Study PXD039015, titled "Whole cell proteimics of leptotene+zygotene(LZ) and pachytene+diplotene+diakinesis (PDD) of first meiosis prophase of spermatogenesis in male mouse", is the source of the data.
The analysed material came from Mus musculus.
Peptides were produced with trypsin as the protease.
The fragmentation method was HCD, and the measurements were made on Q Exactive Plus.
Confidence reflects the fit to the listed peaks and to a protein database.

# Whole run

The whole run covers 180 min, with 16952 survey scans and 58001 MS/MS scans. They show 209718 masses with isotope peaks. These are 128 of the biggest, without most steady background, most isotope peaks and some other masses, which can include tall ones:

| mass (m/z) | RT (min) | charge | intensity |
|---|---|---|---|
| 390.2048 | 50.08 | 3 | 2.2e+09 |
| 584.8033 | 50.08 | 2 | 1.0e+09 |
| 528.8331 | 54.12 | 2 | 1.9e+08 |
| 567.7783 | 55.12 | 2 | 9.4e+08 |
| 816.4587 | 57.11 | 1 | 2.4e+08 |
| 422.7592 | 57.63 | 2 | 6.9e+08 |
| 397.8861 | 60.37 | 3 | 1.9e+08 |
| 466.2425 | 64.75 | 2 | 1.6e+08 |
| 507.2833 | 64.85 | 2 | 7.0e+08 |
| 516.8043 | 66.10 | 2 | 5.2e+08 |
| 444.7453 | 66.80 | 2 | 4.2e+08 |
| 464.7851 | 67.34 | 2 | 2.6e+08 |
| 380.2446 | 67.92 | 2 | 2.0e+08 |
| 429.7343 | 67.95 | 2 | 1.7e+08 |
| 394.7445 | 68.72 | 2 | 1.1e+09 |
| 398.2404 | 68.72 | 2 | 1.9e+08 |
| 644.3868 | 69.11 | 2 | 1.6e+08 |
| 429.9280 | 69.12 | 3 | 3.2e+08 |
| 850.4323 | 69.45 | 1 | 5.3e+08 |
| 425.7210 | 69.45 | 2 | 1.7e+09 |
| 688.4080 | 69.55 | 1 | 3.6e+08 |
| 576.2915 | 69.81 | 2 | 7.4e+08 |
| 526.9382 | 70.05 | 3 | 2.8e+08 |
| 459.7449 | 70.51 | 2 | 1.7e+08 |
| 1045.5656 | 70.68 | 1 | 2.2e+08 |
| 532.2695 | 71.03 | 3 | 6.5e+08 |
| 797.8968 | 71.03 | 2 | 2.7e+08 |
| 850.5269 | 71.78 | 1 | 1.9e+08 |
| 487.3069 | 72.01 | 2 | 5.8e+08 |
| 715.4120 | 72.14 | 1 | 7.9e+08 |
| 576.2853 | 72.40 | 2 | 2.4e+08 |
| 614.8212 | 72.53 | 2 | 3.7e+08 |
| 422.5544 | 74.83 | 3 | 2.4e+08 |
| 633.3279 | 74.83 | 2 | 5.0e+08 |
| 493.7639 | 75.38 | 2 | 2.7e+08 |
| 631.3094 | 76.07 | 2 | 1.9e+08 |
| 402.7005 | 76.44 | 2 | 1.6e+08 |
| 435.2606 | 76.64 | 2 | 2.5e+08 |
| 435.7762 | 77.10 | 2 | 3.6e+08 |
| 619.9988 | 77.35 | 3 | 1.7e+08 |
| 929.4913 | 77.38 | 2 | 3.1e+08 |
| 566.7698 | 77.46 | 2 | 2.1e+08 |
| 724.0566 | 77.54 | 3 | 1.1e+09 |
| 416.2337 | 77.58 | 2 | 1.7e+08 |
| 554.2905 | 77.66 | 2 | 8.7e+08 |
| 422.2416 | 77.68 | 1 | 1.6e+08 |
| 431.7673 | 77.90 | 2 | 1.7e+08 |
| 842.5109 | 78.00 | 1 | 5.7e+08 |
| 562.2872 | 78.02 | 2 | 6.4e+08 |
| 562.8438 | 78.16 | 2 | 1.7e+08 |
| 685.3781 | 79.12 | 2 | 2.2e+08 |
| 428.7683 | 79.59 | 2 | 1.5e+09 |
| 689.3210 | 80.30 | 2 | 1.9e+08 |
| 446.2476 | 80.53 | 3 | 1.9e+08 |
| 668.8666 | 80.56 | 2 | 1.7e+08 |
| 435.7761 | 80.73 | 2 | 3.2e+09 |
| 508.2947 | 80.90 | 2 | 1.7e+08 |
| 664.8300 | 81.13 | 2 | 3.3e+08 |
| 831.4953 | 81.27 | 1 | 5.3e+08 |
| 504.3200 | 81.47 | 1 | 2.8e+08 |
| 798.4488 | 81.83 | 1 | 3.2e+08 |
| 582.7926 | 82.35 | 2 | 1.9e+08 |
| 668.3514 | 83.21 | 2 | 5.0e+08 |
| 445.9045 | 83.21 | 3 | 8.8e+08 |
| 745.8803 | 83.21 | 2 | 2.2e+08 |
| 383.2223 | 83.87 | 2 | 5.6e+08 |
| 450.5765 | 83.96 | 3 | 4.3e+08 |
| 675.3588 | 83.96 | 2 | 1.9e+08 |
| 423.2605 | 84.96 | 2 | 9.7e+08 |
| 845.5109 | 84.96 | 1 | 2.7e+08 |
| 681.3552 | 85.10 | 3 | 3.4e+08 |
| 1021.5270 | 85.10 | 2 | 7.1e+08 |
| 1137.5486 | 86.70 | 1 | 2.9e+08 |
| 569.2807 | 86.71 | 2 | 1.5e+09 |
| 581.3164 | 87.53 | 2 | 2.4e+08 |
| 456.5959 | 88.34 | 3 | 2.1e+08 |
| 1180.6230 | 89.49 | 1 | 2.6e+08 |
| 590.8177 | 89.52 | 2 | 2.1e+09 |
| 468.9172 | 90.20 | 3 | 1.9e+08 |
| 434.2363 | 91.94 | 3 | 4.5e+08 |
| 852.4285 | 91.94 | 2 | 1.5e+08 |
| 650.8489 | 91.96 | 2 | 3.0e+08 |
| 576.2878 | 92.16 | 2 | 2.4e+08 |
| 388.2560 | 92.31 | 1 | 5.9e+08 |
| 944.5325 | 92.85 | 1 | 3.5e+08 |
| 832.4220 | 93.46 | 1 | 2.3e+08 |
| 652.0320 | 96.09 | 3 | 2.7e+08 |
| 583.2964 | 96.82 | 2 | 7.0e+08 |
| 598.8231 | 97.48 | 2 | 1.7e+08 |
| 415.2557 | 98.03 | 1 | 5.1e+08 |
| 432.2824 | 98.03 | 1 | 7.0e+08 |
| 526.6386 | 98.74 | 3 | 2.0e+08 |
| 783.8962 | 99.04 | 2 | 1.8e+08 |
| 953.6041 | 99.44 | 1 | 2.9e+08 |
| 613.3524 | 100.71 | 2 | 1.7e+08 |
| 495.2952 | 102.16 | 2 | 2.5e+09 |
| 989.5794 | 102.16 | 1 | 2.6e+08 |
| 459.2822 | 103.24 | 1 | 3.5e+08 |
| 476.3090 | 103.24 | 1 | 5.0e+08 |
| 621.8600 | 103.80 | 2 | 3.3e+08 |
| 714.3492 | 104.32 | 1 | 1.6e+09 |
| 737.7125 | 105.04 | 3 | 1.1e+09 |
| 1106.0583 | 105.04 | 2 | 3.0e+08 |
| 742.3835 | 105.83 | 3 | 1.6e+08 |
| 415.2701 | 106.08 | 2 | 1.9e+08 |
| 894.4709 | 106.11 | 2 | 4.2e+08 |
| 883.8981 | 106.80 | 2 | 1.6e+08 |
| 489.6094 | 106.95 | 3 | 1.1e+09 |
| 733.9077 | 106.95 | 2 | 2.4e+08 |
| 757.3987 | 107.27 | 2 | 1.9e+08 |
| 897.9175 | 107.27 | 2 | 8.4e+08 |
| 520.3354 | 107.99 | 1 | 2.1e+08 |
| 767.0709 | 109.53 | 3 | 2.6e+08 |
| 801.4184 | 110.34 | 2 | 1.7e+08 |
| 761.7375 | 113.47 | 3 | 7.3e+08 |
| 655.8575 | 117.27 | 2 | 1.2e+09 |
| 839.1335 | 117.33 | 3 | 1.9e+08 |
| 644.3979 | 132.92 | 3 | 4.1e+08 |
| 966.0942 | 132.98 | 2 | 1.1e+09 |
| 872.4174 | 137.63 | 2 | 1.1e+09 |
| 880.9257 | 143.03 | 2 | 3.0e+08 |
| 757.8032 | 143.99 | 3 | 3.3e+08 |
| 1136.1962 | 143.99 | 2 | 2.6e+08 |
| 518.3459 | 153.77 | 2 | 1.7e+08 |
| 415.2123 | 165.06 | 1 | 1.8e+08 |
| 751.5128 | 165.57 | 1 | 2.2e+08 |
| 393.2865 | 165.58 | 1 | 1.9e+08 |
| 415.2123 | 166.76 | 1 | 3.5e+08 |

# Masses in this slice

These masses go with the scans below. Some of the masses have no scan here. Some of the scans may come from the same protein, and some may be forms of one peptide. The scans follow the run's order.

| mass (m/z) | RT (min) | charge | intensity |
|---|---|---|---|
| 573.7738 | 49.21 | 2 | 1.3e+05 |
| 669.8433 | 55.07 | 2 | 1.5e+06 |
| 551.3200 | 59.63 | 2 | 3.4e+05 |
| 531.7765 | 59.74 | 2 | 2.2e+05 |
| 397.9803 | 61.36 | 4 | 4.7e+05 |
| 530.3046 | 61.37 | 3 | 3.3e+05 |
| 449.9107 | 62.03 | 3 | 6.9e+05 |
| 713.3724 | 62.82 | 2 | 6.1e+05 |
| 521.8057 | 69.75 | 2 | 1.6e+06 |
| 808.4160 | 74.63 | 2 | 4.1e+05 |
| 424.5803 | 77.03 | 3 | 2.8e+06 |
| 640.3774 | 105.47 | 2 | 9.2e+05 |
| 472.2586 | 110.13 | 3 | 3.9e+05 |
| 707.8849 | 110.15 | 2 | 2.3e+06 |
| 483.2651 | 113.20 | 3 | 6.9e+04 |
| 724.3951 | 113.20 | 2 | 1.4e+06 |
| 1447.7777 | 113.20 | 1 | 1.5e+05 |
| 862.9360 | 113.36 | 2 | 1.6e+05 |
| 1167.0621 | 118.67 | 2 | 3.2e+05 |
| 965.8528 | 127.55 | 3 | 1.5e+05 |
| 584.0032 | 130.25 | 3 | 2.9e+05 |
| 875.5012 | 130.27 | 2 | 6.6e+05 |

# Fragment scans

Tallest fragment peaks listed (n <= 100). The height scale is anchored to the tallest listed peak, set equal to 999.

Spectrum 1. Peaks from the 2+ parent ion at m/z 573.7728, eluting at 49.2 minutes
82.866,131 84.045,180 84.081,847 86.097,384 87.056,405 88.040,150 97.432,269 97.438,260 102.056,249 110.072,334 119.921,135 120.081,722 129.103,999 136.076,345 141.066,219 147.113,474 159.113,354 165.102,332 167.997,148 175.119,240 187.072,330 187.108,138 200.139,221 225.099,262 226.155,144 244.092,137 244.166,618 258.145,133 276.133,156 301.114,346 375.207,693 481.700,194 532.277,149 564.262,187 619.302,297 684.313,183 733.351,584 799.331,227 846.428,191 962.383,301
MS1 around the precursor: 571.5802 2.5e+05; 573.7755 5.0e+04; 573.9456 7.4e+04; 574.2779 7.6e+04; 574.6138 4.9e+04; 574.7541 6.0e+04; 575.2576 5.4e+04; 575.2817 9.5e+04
Explained peaks:
147.11 → y1
532.28 → y5
619.30 → y6
733.35 → y7
846.43 → y8
187.07 → b2
301.11 → b3
129.10 → y1-H2O
200.14 → y2-H2O
84.05 → imm. E-H2O
84.08 → imm. K-NH3
86.10 → imm. L/I
87.06 → imm. N
88.04 → imm. D
102.06 → imm. E
First choice: ADNLNSANEAK
Confidence: 0.99
Protein: Zinc finger protein 280D (Znf280d, Q68FE8)

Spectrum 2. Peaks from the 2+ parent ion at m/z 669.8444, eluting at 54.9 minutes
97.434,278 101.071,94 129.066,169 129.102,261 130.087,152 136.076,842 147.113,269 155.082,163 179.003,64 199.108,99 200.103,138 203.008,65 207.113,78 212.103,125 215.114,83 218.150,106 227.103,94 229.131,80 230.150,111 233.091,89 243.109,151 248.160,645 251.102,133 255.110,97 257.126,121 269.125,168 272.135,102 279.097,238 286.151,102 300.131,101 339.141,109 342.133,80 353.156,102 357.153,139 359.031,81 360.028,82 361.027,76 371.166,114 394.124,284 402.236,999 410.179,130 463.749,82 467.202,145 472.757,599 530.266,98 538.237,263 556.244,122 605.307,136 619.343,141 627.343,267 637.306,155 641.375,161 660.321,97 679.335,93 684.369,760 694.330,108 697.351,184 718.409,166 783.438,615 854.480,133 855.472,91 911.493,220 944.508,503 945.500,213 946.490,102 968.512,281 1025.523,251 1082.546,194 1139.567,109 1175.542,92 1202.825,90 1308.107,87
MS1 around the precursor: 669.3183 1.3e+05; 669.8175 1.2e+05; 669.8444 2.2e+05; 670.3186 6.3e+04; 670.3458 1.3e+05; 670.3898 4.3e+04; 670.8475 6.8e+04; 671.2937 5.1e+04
Explained peaks: no assignments
First choice: no peptide assigned

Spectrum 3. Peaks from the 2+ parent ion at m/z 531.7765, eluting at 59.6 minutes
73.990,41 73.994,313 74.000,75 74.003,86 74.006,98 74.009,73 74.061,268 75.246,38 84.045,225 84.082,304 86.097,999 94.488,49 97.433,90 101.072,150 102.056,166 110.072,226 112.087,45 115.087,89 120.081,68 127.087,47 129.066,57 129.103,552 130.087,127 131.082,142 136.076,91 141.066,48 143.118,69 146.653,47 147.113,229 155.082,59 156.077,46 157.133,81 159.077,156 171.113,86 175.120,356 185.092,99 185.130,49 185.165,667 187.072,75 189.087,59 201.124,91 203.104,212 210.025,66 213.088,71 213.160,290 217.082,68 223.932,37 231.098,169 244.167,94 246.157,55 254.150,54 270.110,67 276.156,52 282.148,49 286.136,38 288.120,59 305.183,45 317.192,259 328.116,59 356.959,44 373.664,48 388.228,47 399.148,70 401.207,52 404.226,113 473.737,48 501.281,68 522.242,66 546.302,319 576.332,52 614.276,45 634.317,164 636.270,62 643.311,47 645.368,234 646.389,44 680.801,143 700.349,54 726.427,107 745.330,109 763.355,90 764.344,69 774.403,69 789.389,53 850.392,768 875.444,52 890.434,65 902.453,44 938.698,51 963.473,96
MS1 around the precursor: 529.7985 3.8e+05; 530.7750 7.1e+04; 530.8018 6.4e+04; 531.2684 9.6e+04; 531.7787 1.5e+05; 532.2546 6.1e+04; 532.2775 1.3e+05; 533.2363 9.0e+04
Explained peaks:
175.12 → y1
246.16 → y2
317.19 → y3
404.23 → y4
634.32 → y6
763.36 → y7
850.39 → y8
963.47 → y9
213.16 → b2
185.17 → a2
270.11 → int. ESA-H2O
288.12 → int. ESA
74.06 → imm. T
84.05 → imm. E-H2O
86.10 → imm. L/I
102.06 → imm. E
112.09 → imm. R-NH3
First choice: VLSETESAAR
Confidence: 0.99
Protein: Rearranged L-myc fusion sequence (Rlf, A2A7F4)

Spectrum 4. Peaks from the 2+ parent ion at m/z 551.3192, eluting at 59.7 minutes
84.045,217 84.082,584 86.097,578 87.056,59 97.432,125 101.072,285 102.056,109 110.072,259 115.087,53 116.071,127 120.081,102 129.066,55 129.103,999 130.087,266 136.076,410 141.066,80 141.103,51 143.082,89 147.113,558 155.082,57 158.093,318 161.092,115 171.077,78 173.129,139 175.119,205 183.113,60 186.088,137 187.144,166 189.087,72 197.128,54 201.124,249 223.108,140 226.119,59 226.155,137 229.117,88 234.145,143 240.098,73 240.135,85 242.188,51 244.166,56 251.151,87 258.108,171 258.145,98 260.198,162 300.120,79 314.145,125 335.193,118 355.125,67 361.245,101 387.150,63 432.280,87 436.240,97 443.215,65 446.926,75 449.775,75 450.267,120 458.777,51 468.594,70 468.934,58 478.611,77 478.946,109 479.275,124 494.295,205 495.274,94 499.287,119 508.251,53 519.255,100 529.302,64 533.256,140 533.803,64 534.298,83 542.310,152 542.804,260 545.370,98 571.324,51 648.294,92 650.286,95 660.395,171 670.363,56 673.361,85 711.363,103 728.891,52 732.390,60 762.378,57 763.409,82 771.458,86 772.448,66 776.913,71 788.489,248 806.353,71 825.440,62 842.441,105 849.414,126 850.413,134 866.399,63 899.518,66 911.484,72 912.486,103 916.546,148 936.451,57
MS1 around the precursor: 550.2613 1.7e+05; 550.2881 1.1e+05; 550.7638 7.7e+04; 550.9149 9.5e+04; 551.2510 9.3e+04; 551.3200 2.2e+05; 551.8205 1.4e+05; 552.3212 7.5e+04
Explained peaks:
147.11 → y1
260.20 → y2
361.25 → y3
432.28 → y4
545.37 → y5
660.40 → y6
788.49 → y7
916.55 → y8
458.78 → y8^2+
494.30 → y9^2+
186.09 → b2
314.15 → b3
670.36 → b6
842.44 → b8
129.10 → y1-H2O
130.09 → y1-NH3
242.19 → y2-H2O
771.46 → y7-NH3
899.52 → y8-NH3
449.78 → y8-H2O^2+
450.27 → y8-NH3^2+
87.06 → a1
158.09 → a2
542.31 → parent-H2O^2+
542.80 → parent-NH3^2+
84.05 → imm. Q-NH3
84.08 → imm. K-NH3
86.10 → imm. L/I
101.07 → imm. Q
First choice: NAQKDIATLK
Confidence: 0.99
Protein: Nucleoprotein TPR (Tpr, F6ZDS4)

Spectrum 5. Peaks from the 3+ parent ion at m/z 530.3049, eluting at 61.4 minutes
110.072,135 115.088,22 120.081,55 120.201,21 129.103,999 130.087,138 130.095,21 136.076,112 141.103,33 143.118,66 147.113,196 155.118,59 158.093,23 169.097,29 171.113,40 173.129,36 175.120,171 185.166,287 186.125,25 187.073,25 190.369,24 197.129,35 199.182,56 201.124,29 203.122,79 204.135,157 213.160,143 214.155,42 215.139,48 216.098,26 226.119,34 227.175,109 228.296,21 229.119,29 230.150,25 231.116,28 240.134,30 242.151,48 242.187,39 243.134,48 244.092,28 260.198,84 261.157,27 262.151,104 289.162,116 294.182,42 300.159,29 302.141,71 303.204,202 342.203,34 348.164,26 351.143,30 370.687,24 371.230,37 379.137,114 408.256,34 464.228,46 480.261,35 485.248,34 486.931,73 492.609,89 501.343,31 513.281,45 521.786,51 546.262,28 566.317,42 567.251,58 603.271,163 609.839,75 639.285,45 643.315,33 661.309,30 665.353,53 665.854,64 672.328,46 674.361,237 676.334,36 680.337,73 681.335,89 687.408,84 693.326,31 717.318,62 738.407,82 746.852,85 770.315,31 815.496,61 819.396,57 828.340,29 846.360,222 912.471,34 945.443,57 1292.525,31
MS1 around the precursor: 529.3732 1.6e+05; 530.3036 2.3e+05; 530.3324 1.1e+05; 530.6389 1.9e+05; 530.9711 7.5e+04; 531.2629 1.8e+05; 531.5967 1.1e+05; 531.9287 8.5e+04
Explained peaks:
147.11 → y1
260.20 → y2
501.34 → y4
687.41 → y6
815.50 → y7
408.26 → y7^2+
566.32 → y10^2+
609.84 → y11^2+
674.36 → y12^2+
738.41 → y13^2+
492.61 → y13^3+
242.19 → b2
371.23 → b3
480.26 → b9^2+
665.35 → b12^2+
129.10 → y1-H2O
130.09 → y1-NH3
665.85 → y12-NH3^2+
First choice: LKESNTTKGELQLK
Confidence: 0.99
Protein: Nucleoprotein TPR (Tpr, F6ZDS4)
Looks chimeric with: IVENPEDSR, 2+, precursor 529.76. Ions: y1 175.12, b2 213.16, y2 262.15, b3 342.20, y5 603.27, y6 717.32, y7 846.36

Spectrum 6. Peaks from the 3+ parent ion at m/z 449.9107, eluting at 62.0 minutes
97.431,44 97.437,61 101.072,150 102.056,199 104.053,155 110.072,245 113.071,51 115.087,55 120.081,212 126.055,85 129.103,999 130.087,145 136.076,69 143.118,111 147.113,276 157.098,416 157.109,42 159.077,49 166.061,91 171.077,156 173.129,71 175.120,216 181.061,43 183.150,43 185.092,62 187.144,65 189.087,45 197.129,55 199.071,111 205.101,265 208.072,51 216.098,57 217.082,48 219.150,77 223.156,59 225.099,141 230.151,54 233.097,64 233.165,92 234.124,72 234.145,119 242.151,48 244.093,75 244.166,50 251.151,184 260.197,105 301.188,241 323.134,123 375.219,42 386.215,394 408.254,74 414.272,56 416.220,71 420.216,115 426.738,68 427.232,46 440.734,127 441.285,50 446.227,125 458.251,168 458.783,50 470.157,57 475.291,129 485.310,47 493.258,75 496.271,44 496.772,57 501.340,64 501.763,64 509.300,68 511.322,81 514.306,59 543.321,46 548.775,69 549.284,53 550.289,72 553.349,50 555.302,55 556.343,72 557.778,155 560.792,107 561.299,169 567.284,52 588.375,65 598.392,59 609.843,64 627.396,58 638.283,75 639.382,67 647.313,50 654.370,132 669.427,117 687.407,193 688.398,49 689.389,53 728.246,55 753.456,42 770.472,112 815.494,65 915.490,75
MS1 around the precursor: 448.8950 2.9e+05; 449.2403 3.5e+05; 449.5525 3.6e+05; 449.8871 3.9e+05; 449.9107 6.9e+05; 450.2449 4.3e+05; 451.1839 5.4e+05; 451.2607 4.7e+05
Against scan 5, the neutral mass is about 241.18 Da lighter. Shared peaks include that scan's y1, y2, y4, y6, y7, y7^2+ and y11^2+.
Explained peaks:
147.11 → y1
260.20 → y2
501.34 → y4
687.41 → y6
815.49 → y7
408.25 → y7^2+
458.78 → y8^2+
509.30 → y9^2+
609.84 → y11^2+
217.08 → b2
129.10 → y1-H2O
130.09 → y1-NH3
199.07 → b2-H2O
102.06 → a1
189.09 → a2
101.07 → imm. Q
First choice: ESNTTKGELQLK
Confidence: 0.90
Protein: Nucleoprotein TPR (Tpr, F6ZDS4)

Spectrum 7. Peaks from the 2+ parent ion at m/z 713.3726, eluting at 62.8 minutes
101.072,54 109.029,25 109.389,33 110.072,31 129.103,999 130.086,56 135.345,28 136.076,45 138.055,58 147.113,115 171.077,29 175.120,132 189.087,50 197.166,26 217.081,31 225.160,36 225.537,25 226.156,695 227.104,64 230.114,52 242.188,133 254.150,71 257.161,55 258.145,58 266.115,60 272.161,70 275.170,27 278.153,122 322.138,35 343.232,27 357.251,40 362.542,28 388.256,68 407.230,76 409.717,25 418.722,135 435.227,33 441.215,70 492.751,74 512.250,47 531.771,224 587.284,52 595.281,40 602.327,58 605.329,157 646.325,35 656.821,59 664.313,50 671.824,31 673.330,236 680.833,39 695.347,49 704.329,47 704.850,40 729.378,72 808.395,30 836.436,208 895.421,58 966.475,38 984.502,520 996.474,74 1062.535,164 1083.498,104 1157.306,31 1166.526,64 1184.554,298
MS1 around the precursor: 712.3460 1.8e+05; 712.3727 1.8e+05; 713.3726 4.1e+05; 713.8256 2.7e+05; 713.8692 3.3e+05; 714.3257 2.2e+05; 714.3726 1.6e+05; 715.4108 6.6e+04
Explained peaks:
175.12 → y1
595.28 → y4
808.40 → y6
895.42 → y7
996.47 → y8
1083.50 → y9
1184.55 → y10
656.82 → y11^2+
242.19 → b2
343.23 → b3
1166.53 → y10-H2O
225.16 → b2-NH3
407.23 → b8-H2O^2+
704.85 → parent-NH3^2+
101.07 → imm. Q
136.08 → imm. Y
First choice: LKTSTSNVEQYR
Confidence: 0.99
Protein: Nucleoprotein TPR (Tpr, F6ZDS4)

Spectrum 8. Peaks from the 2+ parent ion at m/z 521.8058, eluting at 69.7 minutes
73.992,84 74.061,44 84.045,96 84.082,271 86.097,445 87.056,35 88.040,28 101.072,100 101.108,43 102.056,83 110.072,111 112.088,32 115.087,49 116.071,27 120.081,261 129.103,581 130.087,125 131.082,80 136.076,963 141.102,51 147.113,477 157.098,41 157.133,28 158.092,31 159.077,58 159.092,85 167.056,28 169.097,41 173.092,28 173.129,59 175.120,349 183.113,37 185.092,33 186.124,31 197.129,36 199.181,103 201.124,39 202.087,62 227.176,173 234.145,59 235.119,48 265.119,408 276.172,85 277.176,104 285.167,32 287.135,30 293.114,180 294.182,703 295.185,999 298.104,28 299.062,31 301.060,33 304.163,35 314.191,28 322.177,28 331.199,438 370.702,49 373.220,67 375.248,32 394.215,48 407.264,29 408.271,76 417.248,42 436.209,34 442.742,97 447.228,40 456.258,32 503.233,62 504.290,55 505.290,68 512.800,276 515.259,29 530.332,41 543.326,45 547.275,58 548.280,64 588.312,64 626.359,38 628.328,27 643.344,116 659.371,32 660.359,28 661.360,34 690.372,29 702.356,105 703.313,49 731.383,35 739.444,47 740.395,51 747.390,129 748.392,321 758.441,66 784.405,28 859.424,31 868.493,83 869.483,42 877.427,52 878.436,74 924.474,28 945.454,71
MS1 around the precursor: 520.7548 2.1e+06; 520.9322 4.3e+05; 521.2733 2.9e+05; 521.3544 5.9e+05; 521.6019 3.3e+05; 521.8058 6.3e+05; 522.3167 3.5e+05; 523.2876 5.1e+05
Explained peaks:
175.12 → y1
304.16 → y2
417.25 → y3
530.33 → y4
659.37 → y5
758.44 → y6
285.17 → b2
626.36 → b5
739.44 → b6
868.49 → b7
158.09 → y1-NH3
287.14 → y2-NH3
101.07 → a1
512.80 → parent-H2O^2+
84.05 → imm. E-H2O
86.10 → imm. L/I
102.06 → imm. E
112.09 → imm. R-NH3
First choice: QRVELLER
Confidence: 0.90
Protein: Nucleoprotein TPR (Tpr, F6ZDS4)
Looks chimeric with: YESLTDPSK, 2+, precursor 520.25. Ions: y1 147.11, y2 234.15, b2 293.11, y3 331.20, y5 547.28, y6 660.36, y7 747.39

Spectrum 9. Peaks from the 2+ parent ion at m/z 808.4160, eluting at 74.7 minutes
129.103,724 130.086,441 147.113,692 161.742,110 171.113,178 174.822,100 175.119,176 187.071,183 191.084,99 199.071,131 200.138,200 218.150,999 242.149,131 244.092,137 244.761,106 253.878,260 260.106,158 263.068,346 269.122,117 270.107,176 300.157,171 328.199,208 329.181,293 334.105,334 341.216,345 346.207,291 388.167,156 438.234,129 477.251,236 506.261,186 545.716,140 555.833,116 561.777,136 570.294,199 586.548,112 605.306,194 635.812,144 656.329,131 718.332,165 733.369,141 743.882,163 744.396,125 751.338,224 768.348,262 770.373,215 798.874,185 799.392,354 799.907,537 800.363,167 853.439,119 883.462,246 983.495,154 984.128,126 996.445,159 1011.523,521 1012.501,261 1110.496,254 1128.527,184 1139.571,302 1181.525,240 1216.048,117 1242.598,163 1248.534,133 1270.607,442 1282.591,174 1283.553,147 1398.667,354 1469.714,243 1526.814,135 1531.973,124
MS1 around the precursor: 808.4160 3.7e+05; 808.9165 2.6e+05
Explained peaks:
147.11 → y1
218.15 → y2
346.21 → y3
477.25 → y4
605.31 → y5
733.37 → y6
743.88 → y12^2+
656.33 → b5
770.37 → b6
883.46 → b7
1011.52 → b8
506.26 → b8^2+
1139.57 → b9
570.29 → b9^2+
1270.61 → b10
635.81 → b10^2+
1398.67 → b11
1469.71 → b12
129.10 → y1-H2O
130.09 → y1-NH3
200.14 → y2-H2O
328.20 → y3-H2O
329.18 → y3-NH3
269.12 → b2-NH3
561.78 → b9-NH3^2+
799.91 → parent-NH3^2+
242.15 → int. LQ
260.11 → int. QM
First choice: ERLEQNLQQMQAK
Confidence: 0.99
Protein: Nucleoprotein TPR (Tpr, F6ZDS4)

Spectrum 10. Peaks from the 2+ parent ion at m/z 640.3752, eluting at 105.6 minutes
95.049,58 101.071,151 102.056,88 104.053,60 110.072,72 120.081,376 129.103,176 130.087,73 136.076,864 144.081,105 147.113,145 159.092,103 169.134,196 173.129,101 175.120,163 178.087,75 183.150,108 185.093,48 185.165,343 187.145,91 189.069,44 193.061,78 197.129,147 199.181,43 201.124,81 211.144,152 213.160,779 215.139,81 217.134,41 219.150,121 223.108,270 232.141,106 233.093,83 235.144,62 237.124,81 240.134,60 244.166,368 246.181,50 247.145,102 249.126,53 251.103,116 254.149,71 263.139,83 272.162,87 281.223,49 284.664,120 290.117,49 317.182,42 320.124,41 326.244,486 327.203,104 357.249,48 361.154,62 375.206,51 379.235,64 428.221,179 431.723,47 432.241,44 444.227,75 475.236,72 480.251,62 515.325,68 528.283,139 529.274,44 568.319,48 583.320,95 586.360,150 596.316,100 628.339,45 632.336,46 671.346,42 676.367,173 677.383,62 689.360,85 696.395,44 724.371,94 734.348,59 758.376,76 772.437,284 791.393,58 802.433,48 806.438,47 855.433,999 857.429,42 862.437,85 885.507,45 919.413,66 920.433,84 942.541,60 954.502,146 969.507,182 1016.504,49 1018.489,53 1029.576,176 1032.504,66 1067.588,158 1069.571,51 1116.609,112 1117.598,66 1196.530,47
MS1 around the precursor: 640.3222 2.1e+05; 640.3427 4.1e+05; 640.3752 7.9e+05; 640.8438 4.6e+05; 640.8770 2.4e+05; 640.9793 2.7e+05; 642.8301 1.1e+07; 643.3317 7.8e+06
Explained peaks:
175.12 → y1
232.14 → y2
671.35 → y6
758.38 → y7
855.43 → y8
428.22 → y8^2+
954.50 → y9
1067.59 → y10
213.16 → b2
326.24 → b3
185.17 → a2
First choice: IVIVPSLNPDGR
Confidence: 0.99
Protein: Carboxypeptidase D (Cpd, O89001)

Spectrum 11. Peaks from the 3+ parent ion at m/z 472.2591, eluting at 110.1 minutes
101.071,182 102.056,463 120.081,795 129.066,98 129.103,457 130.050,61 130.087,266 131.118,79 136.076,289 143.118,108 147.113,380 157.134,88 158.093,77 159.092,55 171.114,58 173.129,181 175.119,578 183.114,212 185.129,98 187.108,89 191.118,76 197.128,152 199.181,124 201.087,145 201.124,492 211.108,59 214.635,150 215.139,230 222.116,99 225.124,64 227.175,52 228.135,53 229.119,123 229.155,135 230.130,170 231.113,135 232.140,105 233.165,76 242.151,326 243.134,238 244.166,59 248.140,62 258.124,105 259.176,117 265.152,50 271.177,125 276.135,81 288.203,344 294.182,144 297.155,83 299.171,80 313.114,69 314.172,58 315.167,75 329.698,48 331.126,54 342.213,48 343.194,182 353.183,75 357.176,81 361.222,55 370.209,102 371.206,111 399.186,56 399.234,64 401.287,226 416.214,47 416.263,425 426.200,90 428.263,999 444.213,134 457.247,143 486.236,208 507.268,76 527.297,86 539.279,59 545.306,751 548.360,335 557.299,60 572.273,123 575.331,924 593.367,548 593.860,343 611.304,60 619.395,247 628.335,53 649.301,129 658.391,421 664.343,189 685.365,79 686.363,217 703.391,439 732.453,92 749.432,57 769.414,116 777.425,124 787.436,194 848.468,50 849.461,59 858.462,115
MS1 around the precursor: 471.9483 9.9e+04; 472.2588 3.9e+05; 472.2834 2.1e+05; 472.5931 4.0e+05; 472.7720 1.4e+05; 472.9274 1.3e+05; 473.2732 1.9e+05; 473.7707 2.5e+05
Explained peaks:
175.12 → y1
288.20 → y2
416.26 → y3
545.31 → y4
658.39 → y5
329.70 → y5^2+
787.44 → y6
858.46 → y7
243.13 → b2
357.18 → b3
444.21 → b4
557.30 → b5
628.34 → b6
158.09 → y1-NH3
271.18 → y2-NH3
399.23 → y3-NH3
527.30 → y4-H2O
769.41 → y6-H2O
225.12 → b2-H2O
426.20 → b4-H2O
539.28 → b5-H2O
611.30 → b6-NH3
215.14 → a2
416.21 → a4
297.16 → int. NSL-H2O
313.11 → int. ENS-H2O
314.17 → int. LAE
315.17 → int. NSL
331.13 → int. ENS
101.07 → imm. Q
102.06 → imm. E
First choice: LENSLAELEQLR
Confidence: 0.99
Protein: Nucleoprotein TPR (Tpr, F6ZDS4)

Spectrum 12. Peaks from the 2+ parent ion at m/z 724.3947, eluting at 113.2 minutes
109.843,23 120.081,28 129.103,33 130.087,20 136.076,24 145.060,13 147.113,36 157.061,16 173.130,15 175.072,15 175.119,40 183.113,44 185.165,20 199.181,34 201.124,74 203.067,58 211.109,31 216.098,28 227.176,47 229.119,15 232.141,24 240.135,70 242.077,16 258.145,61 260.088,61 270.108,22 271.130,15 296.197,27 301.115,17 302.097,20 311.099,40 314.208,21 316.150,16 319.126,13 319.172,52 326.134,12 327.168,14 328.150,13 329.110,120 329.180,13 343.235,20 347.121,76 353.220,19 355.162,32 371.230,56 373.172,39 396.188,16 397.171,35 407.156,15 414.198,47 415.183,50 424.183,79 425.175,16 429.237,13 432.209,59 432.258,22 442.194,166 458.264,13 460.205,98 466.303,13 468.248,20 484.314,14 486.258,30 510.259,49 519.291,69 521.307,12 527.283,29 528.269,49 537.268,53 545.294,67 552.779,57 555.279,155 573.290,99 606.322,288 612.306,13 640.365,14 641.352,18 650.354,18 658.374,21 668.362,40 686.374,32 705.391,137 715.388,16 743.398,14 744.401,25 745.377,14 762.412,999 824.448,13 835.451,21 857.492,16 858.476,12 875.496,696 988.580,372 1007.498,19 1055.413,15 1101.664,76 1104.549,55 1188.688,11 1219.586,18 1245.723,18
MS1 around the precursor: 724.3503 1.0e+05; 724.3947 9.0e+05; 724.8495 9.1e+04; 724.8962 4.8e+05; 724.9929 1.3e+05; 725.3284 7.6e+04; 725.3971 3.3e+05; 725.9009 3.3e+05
Explained peaks:
175.12 → y1
232.14 → y2
319.17 → y3
432.26 → y4
519.29 → y5
606.32 → y6
705.39 → y7
762.41 → y8
875.50 → y9
988.58 → y10
1101.66 → y11
1188.69 → y12
1245.72 → y13
203.07 → b2
260.09 → b3
347.12 → b4
460.21 → b5
573.29 → b6
686.37 → b7
743.40 → b8
744.40 → y8-H2O
857.49 → y9-H2O
858.48 → y9-NH3
242.08 → b3-H2O
329.11 → b4-H2O
442.19 → b5-H2O
555.28 → b6-H2O
668.36 → b7-H2O
824.45 → b9-H2O
175.07 → a2
319.13 → a4
432.21 → a5
545.29 → a6
658.37 → a7
715.39 → parent-H2O^2+
145.06 → int. GS
173.13 → int. SL-CO
183.11 → int. SL-H2O
199.18 → int. LL-CO
201.12 → int. SL
227.18 → int. LL
240.14 → int. GSL-H2O
258.15 → int. GSL
296.20 → int. SLL-H2O
314.21 → int. SLL
371.23 → int. GSLL
373.17 → int. DGSL
First choice: SDGSLLLGVSSLSGR
Confidence: 0.99
Protein: Methylosome protein WDR77 (Wdr77, Q99J09)

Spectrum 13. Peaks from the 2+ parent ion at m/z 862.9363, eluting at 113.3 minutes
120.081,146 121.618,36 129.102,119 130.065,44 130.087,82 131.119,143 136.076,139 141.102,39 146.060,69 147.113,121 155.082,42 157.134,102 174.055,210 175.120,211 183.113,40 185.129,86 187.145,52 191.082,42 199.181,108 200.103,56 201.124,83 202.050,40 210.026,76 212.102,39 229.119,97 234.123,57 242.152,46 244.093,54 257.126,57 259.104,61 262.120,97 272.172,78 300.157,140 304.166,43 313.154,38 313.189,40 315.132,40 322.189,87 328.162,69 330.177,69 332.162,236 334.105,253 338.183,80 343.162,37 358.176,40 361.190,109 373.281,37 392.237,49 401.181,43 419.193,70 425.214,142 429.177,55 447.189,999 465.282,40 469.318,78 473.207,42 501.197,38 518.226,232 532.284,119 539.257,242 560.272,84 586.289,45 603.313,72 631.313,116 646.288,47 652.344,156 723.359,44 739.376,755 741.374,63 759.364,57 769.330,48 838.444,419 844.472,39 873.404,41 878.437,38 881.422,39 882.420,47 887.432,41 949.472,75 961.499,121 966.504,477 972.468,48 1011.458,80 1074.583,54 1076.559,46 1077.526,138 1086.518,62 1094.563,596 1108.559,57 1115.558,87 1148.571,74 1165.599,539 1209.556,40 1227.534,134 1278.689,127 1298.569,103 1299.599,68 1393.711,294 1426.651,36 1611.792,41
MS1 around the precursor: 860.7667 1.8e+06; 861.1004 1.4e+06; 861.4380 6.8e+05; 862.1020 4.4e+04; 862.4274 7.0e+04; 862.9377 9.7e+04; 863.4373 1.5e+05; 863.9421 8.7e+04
Explained peaks:
175.12 → y1
338.18 → y2
425.21 → y3
539.26 → y4
652.34 → y5
739.38 → y6
838.44 → y7
966.50 → y8
1094.56 → y9
1165.60 → y10
1278.69 → y11
1393.71 → y12
1611.79 → y13
332.16 → b2
447.19 → b3
560.27 → b4
631.31 → b5
759.36 → b6
887.43 → b7
949.47 → y8-NH3
1076.56 → y9-H2O
1148.57 → y10-NH3
429.18 → b3-H2O
304.17 → a2
419.19 → a3
603.31 → a5
157.13 → int. LA-CO
183.11 → int. SL-H2O
185.13 → int. LA
200.10 → int. AQ
201.12 → int. SL
229.12 → int. DL
257.13 → int. QQ
300.16 → int. DLA
313.19 → int. LAQ
328.16 → int. AQQ
334.11 → int. W(+31.99)D
518.23 → int. W(+31.99)DLA
136.08 → imm. Y
First choice: IW(+31.99)DLAQQVSLNSYR
Confidence: 0.90
Protein: Methylosome protein WDR77 (Wdr77, Q99J09)

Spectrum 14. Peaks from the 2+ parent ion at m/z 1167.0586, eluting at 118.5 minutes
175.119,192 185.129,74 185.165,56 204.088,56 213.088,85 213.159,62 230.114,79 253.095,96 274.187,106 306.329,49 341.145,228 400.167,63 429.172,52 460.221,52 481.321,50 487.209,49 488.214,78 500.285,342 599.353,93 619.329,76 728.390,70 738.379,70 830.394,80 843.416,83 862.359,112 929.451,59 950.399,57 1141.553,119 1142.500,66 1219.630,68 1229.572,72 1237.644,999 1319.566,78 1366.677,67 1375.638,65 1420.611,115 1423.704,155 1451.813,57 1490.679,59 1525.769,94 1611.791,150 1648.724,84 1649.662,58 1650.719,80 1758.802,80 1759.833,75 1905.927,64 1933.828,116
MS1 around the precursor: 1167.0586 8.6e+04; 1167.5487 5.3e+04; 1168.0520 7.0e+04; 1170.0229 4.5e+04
Explained peaks:
175.12 → y1
274.19 → y2
500.29 → y4
599.35 → y5
728.39 → y6
843.42 → y7
1237.64 → y11
619.33 → y11^2+
1366.68 → y12
1423.70 → y13
1611.79 → y15
1490.68 → b14
1219.63 → y11-H2O
429.17 → b4-H2O
950.40 → b9-NH3
213.09 → int. PD
341.15 → int. PDQ
488.21 → int. FPDQ
First choice: SFPDQFSTGEPPSLDEVPEVR
Confidence: 0.99
Protein: Carboxypeptidase D (Cpd, O89001)

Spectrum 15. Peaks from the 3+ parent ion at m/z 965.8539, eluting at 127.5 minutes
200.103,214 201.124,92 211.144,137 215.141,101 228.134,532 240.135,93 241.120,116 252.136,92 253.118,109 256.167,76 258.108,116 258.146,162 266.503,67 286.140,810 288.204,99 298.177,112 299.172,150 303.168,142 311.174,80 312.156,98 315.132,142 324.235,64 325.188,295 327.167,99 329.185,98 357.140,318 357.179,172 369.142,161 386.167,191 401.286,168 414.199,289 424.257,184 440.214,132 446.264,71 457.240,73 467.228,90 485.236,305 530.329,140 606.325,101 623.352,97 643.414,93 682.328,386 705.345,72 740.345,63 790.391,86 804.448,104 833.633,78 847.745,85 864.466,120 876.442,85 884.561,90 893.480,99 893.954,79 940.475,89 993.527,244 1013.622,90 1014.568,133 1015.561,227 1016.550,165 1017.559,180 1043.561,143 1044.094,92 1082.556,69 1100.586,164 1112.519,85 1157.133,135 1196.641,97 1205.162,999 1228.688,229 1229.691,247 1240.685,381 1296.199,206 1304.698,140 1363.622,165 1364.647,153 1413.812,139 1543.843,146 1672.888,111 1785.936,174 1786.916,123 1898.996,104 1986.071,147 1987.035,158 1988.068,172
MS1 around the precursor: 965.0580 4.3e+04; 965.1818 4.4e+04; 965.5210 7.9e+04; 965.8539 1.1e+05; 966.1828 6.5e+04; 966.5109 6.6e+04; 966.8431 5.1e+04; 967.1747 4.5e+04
Explained peaks:
288.20 → y2
401.29 → y3
530.33 → y4
643.41 → y5
884.56 → y7
1228.69 → y10
1413.81 → y12
1785.94 → y15
893.48 → y15^2+
1899.00 → y16
1986.07 → y17
993.53 → y17^2+
1205.16 → y21^2+
1240.69 → y22^2+
1304.70 → y23^2+
286.14 → b3
414.20 → b4
485.24 → b5
606.33 → y10-NH3^2+
1196.64 → y21-NH3^2+
1296.20 → y23-NH3^2+
467.23 → b5-H2O
258.15 → a3
457.24 → a5
299.17 → int. AVQ
325.19 → int. PLN
357.18 → int. LNE
386.17 → int. QEQ
424.26 → int. PLNV
1229.69 → y10 isotope
First choice: DAVQAPLNVSLNEEGKSQEQILEILR selected as M+2
Confidence: 0.99
Protein: Nucleoprotein TPR (Tpr, F6ZDS4)

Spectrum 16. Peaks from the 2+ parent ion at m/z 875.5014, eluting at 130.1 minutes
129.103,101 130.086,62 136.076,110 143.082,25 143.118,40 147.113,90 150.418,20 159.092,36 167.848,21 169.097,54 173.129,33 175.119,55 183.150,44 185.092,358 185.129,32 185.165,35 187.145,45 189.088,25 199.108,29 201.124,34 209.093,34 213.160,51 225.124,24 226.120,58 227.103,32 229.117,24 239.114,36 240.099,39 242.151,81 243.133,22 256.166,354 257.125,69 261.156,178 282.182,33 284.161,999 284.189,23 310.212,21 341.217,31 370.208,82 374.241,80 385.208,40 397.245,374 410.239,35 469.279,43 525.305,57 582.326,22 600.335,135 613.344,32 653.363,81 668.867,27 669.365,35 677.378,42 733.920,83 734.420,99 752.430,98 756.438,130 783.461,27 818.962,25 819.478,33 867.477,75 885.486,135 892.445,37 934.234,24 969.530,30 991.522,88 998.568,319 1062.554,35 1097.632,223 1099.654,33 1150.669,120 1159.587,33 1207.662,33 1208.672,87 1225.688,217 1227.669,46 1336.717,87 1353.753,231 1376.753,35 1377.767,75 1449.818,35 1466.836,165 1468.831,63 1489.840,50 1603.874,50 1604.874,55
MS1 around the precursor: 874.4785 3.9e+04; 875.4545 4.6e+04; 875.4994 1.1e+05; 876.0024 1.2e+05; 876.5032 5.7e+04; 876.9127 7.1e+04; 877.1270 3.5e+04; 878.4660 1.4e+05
Explained peaks:
147.11 → y1
261.16 → y2
374.24 → y3
600.34 → y5
756.44 → y6
885.49 → y7
998.57 → y8
1097.63 → y9
1225.69 → y10
613.34 → y10^2+
1353.75 → y11
677.38 → y11^2+
1466.84 → y12
733.92 → y12^2+
783.46 → y13^2+
185.09 → b2
284.16 → b3
397.25 → b4
525.31 → b5
653.36 → b6
752.43 → b7
1150.67 → b10
1376.75 → b12
1489.84 → b13
1603.87 → b14
129.10 → y1-H2O
130.09 → y1-NH3
582.33 → y5-H2O
867.48 → y7-H2O
1208.67 → y10-NH3
1336.72 → y11-NH3
668.87 → y11-NH3^2+
1449.82 → y12-NH3
734.42 → b7-H2O
256.17 → a3
185.17 → int. VL-CO
199.11 → int. PE-CO
209.09 → int. PE-H2O
213.16 → int. VL
225.12 → int. LE-H2O
227.10 → int. PE
242.15 → int. LQ
243.13 → int. LE
257.13 → int. QQ
341.22 → int. VLQ
370.21 → int. LQQ
469.28 → int. VLQQ
669.37 → y11-NH3^2+ isotope
1604.87 → b14 isotope
First choice: (+42.01)-AAVLQQVLERPELNK
Confidence: 0.99
Protein: Nucleoprotein TPR (Tpr, F6ZDS4)

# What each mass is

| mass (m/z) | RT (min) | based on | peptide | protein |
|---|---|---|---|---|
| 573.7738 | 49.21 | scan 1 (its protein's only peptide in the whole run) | ADNLNSANEAK | Znf280d (rests on one peptide) |
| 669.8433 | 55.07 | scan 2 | not assigned | - |
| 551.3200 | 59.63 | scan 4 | NAQKDIATLK | Tpr |
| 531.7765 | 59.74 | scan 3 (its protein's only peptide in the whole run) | VLSETESAAR | Rlf (rests on one peptide) |
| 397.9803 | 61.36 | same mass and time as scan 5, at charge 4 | LKESNTTKGELQLK | Tpr |
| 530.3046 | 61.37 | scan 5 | LKESNTTKGELQLK | Tpr |
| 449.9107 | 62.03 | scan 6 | ESNTTKGELQLK | Tpr |
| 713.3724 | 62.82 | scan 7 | LKTSTSNVEQYR | Tpr |
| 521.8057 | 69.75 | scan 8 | QRVELLER | Tpr |
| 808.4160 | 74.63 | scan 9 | ERLEQNLQQMQAK | Tpr |
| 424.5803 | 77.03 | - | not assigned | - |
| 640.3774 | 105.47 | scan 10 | IVIVPSLNPDGR | Cpd |
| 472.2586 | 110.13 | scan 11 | LENSLAELEQLR | Tpr |
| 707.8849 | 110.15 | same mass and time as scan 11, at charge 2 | LENSLAELEQLR | Tpr |
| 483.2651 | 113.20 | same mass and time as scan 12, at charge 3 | SDGSLLLGVSSLSGR | Wdr77 |
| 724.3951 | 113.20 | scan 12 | SDGSLLLGVSSLSGR | Wdr77 |
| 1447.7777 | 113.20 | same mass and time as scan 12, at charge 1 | SDGSLLLGVSSLSGR | Wdr77 |
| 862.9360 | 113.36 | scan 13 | IW(+31.99)DLAQQVSLNSYR | Wdr77 |
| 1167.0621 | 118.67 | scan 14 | SFPDQFSTGEPPSLDEVPEVR | Cpd |
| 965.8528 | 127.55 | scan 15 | DAVQAPLNVSLNEEGKSQEQILEILR selected as M+2 | Tpr |
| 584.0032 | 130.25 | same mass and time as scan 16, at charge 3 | (+42.01)-AAVLQQVLERPELNK | Tpr |
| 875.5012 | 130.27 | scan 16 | (+42.01)-AAVLQQVLERPELNK | Tpr |

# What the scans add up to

- Scans 4, 5, 6, 7, 8, 9, 11, 15 and 16: 9 peptides of Nucleoprotein TPR (Tpr, F6ZDS4). These scans cover residues 76-90, 226-239, 657-668, 970-979, 1029-1040, 1250-1275, 1300-1307 and 1358-1370 of its 2431 residues.
- Scans 10 and 14: 2 peptides of Carboxypeptidase D (Cpd, O89001). These scans cover residues 218-238 and 1027-1038 of its 1377 residues.
- Scans 12 and 13: 2 peptides of Methylosome protein WDR77 (Wdr77, Q99J09). These scans cover residues 38-52 and 151-164 of its 342 residues.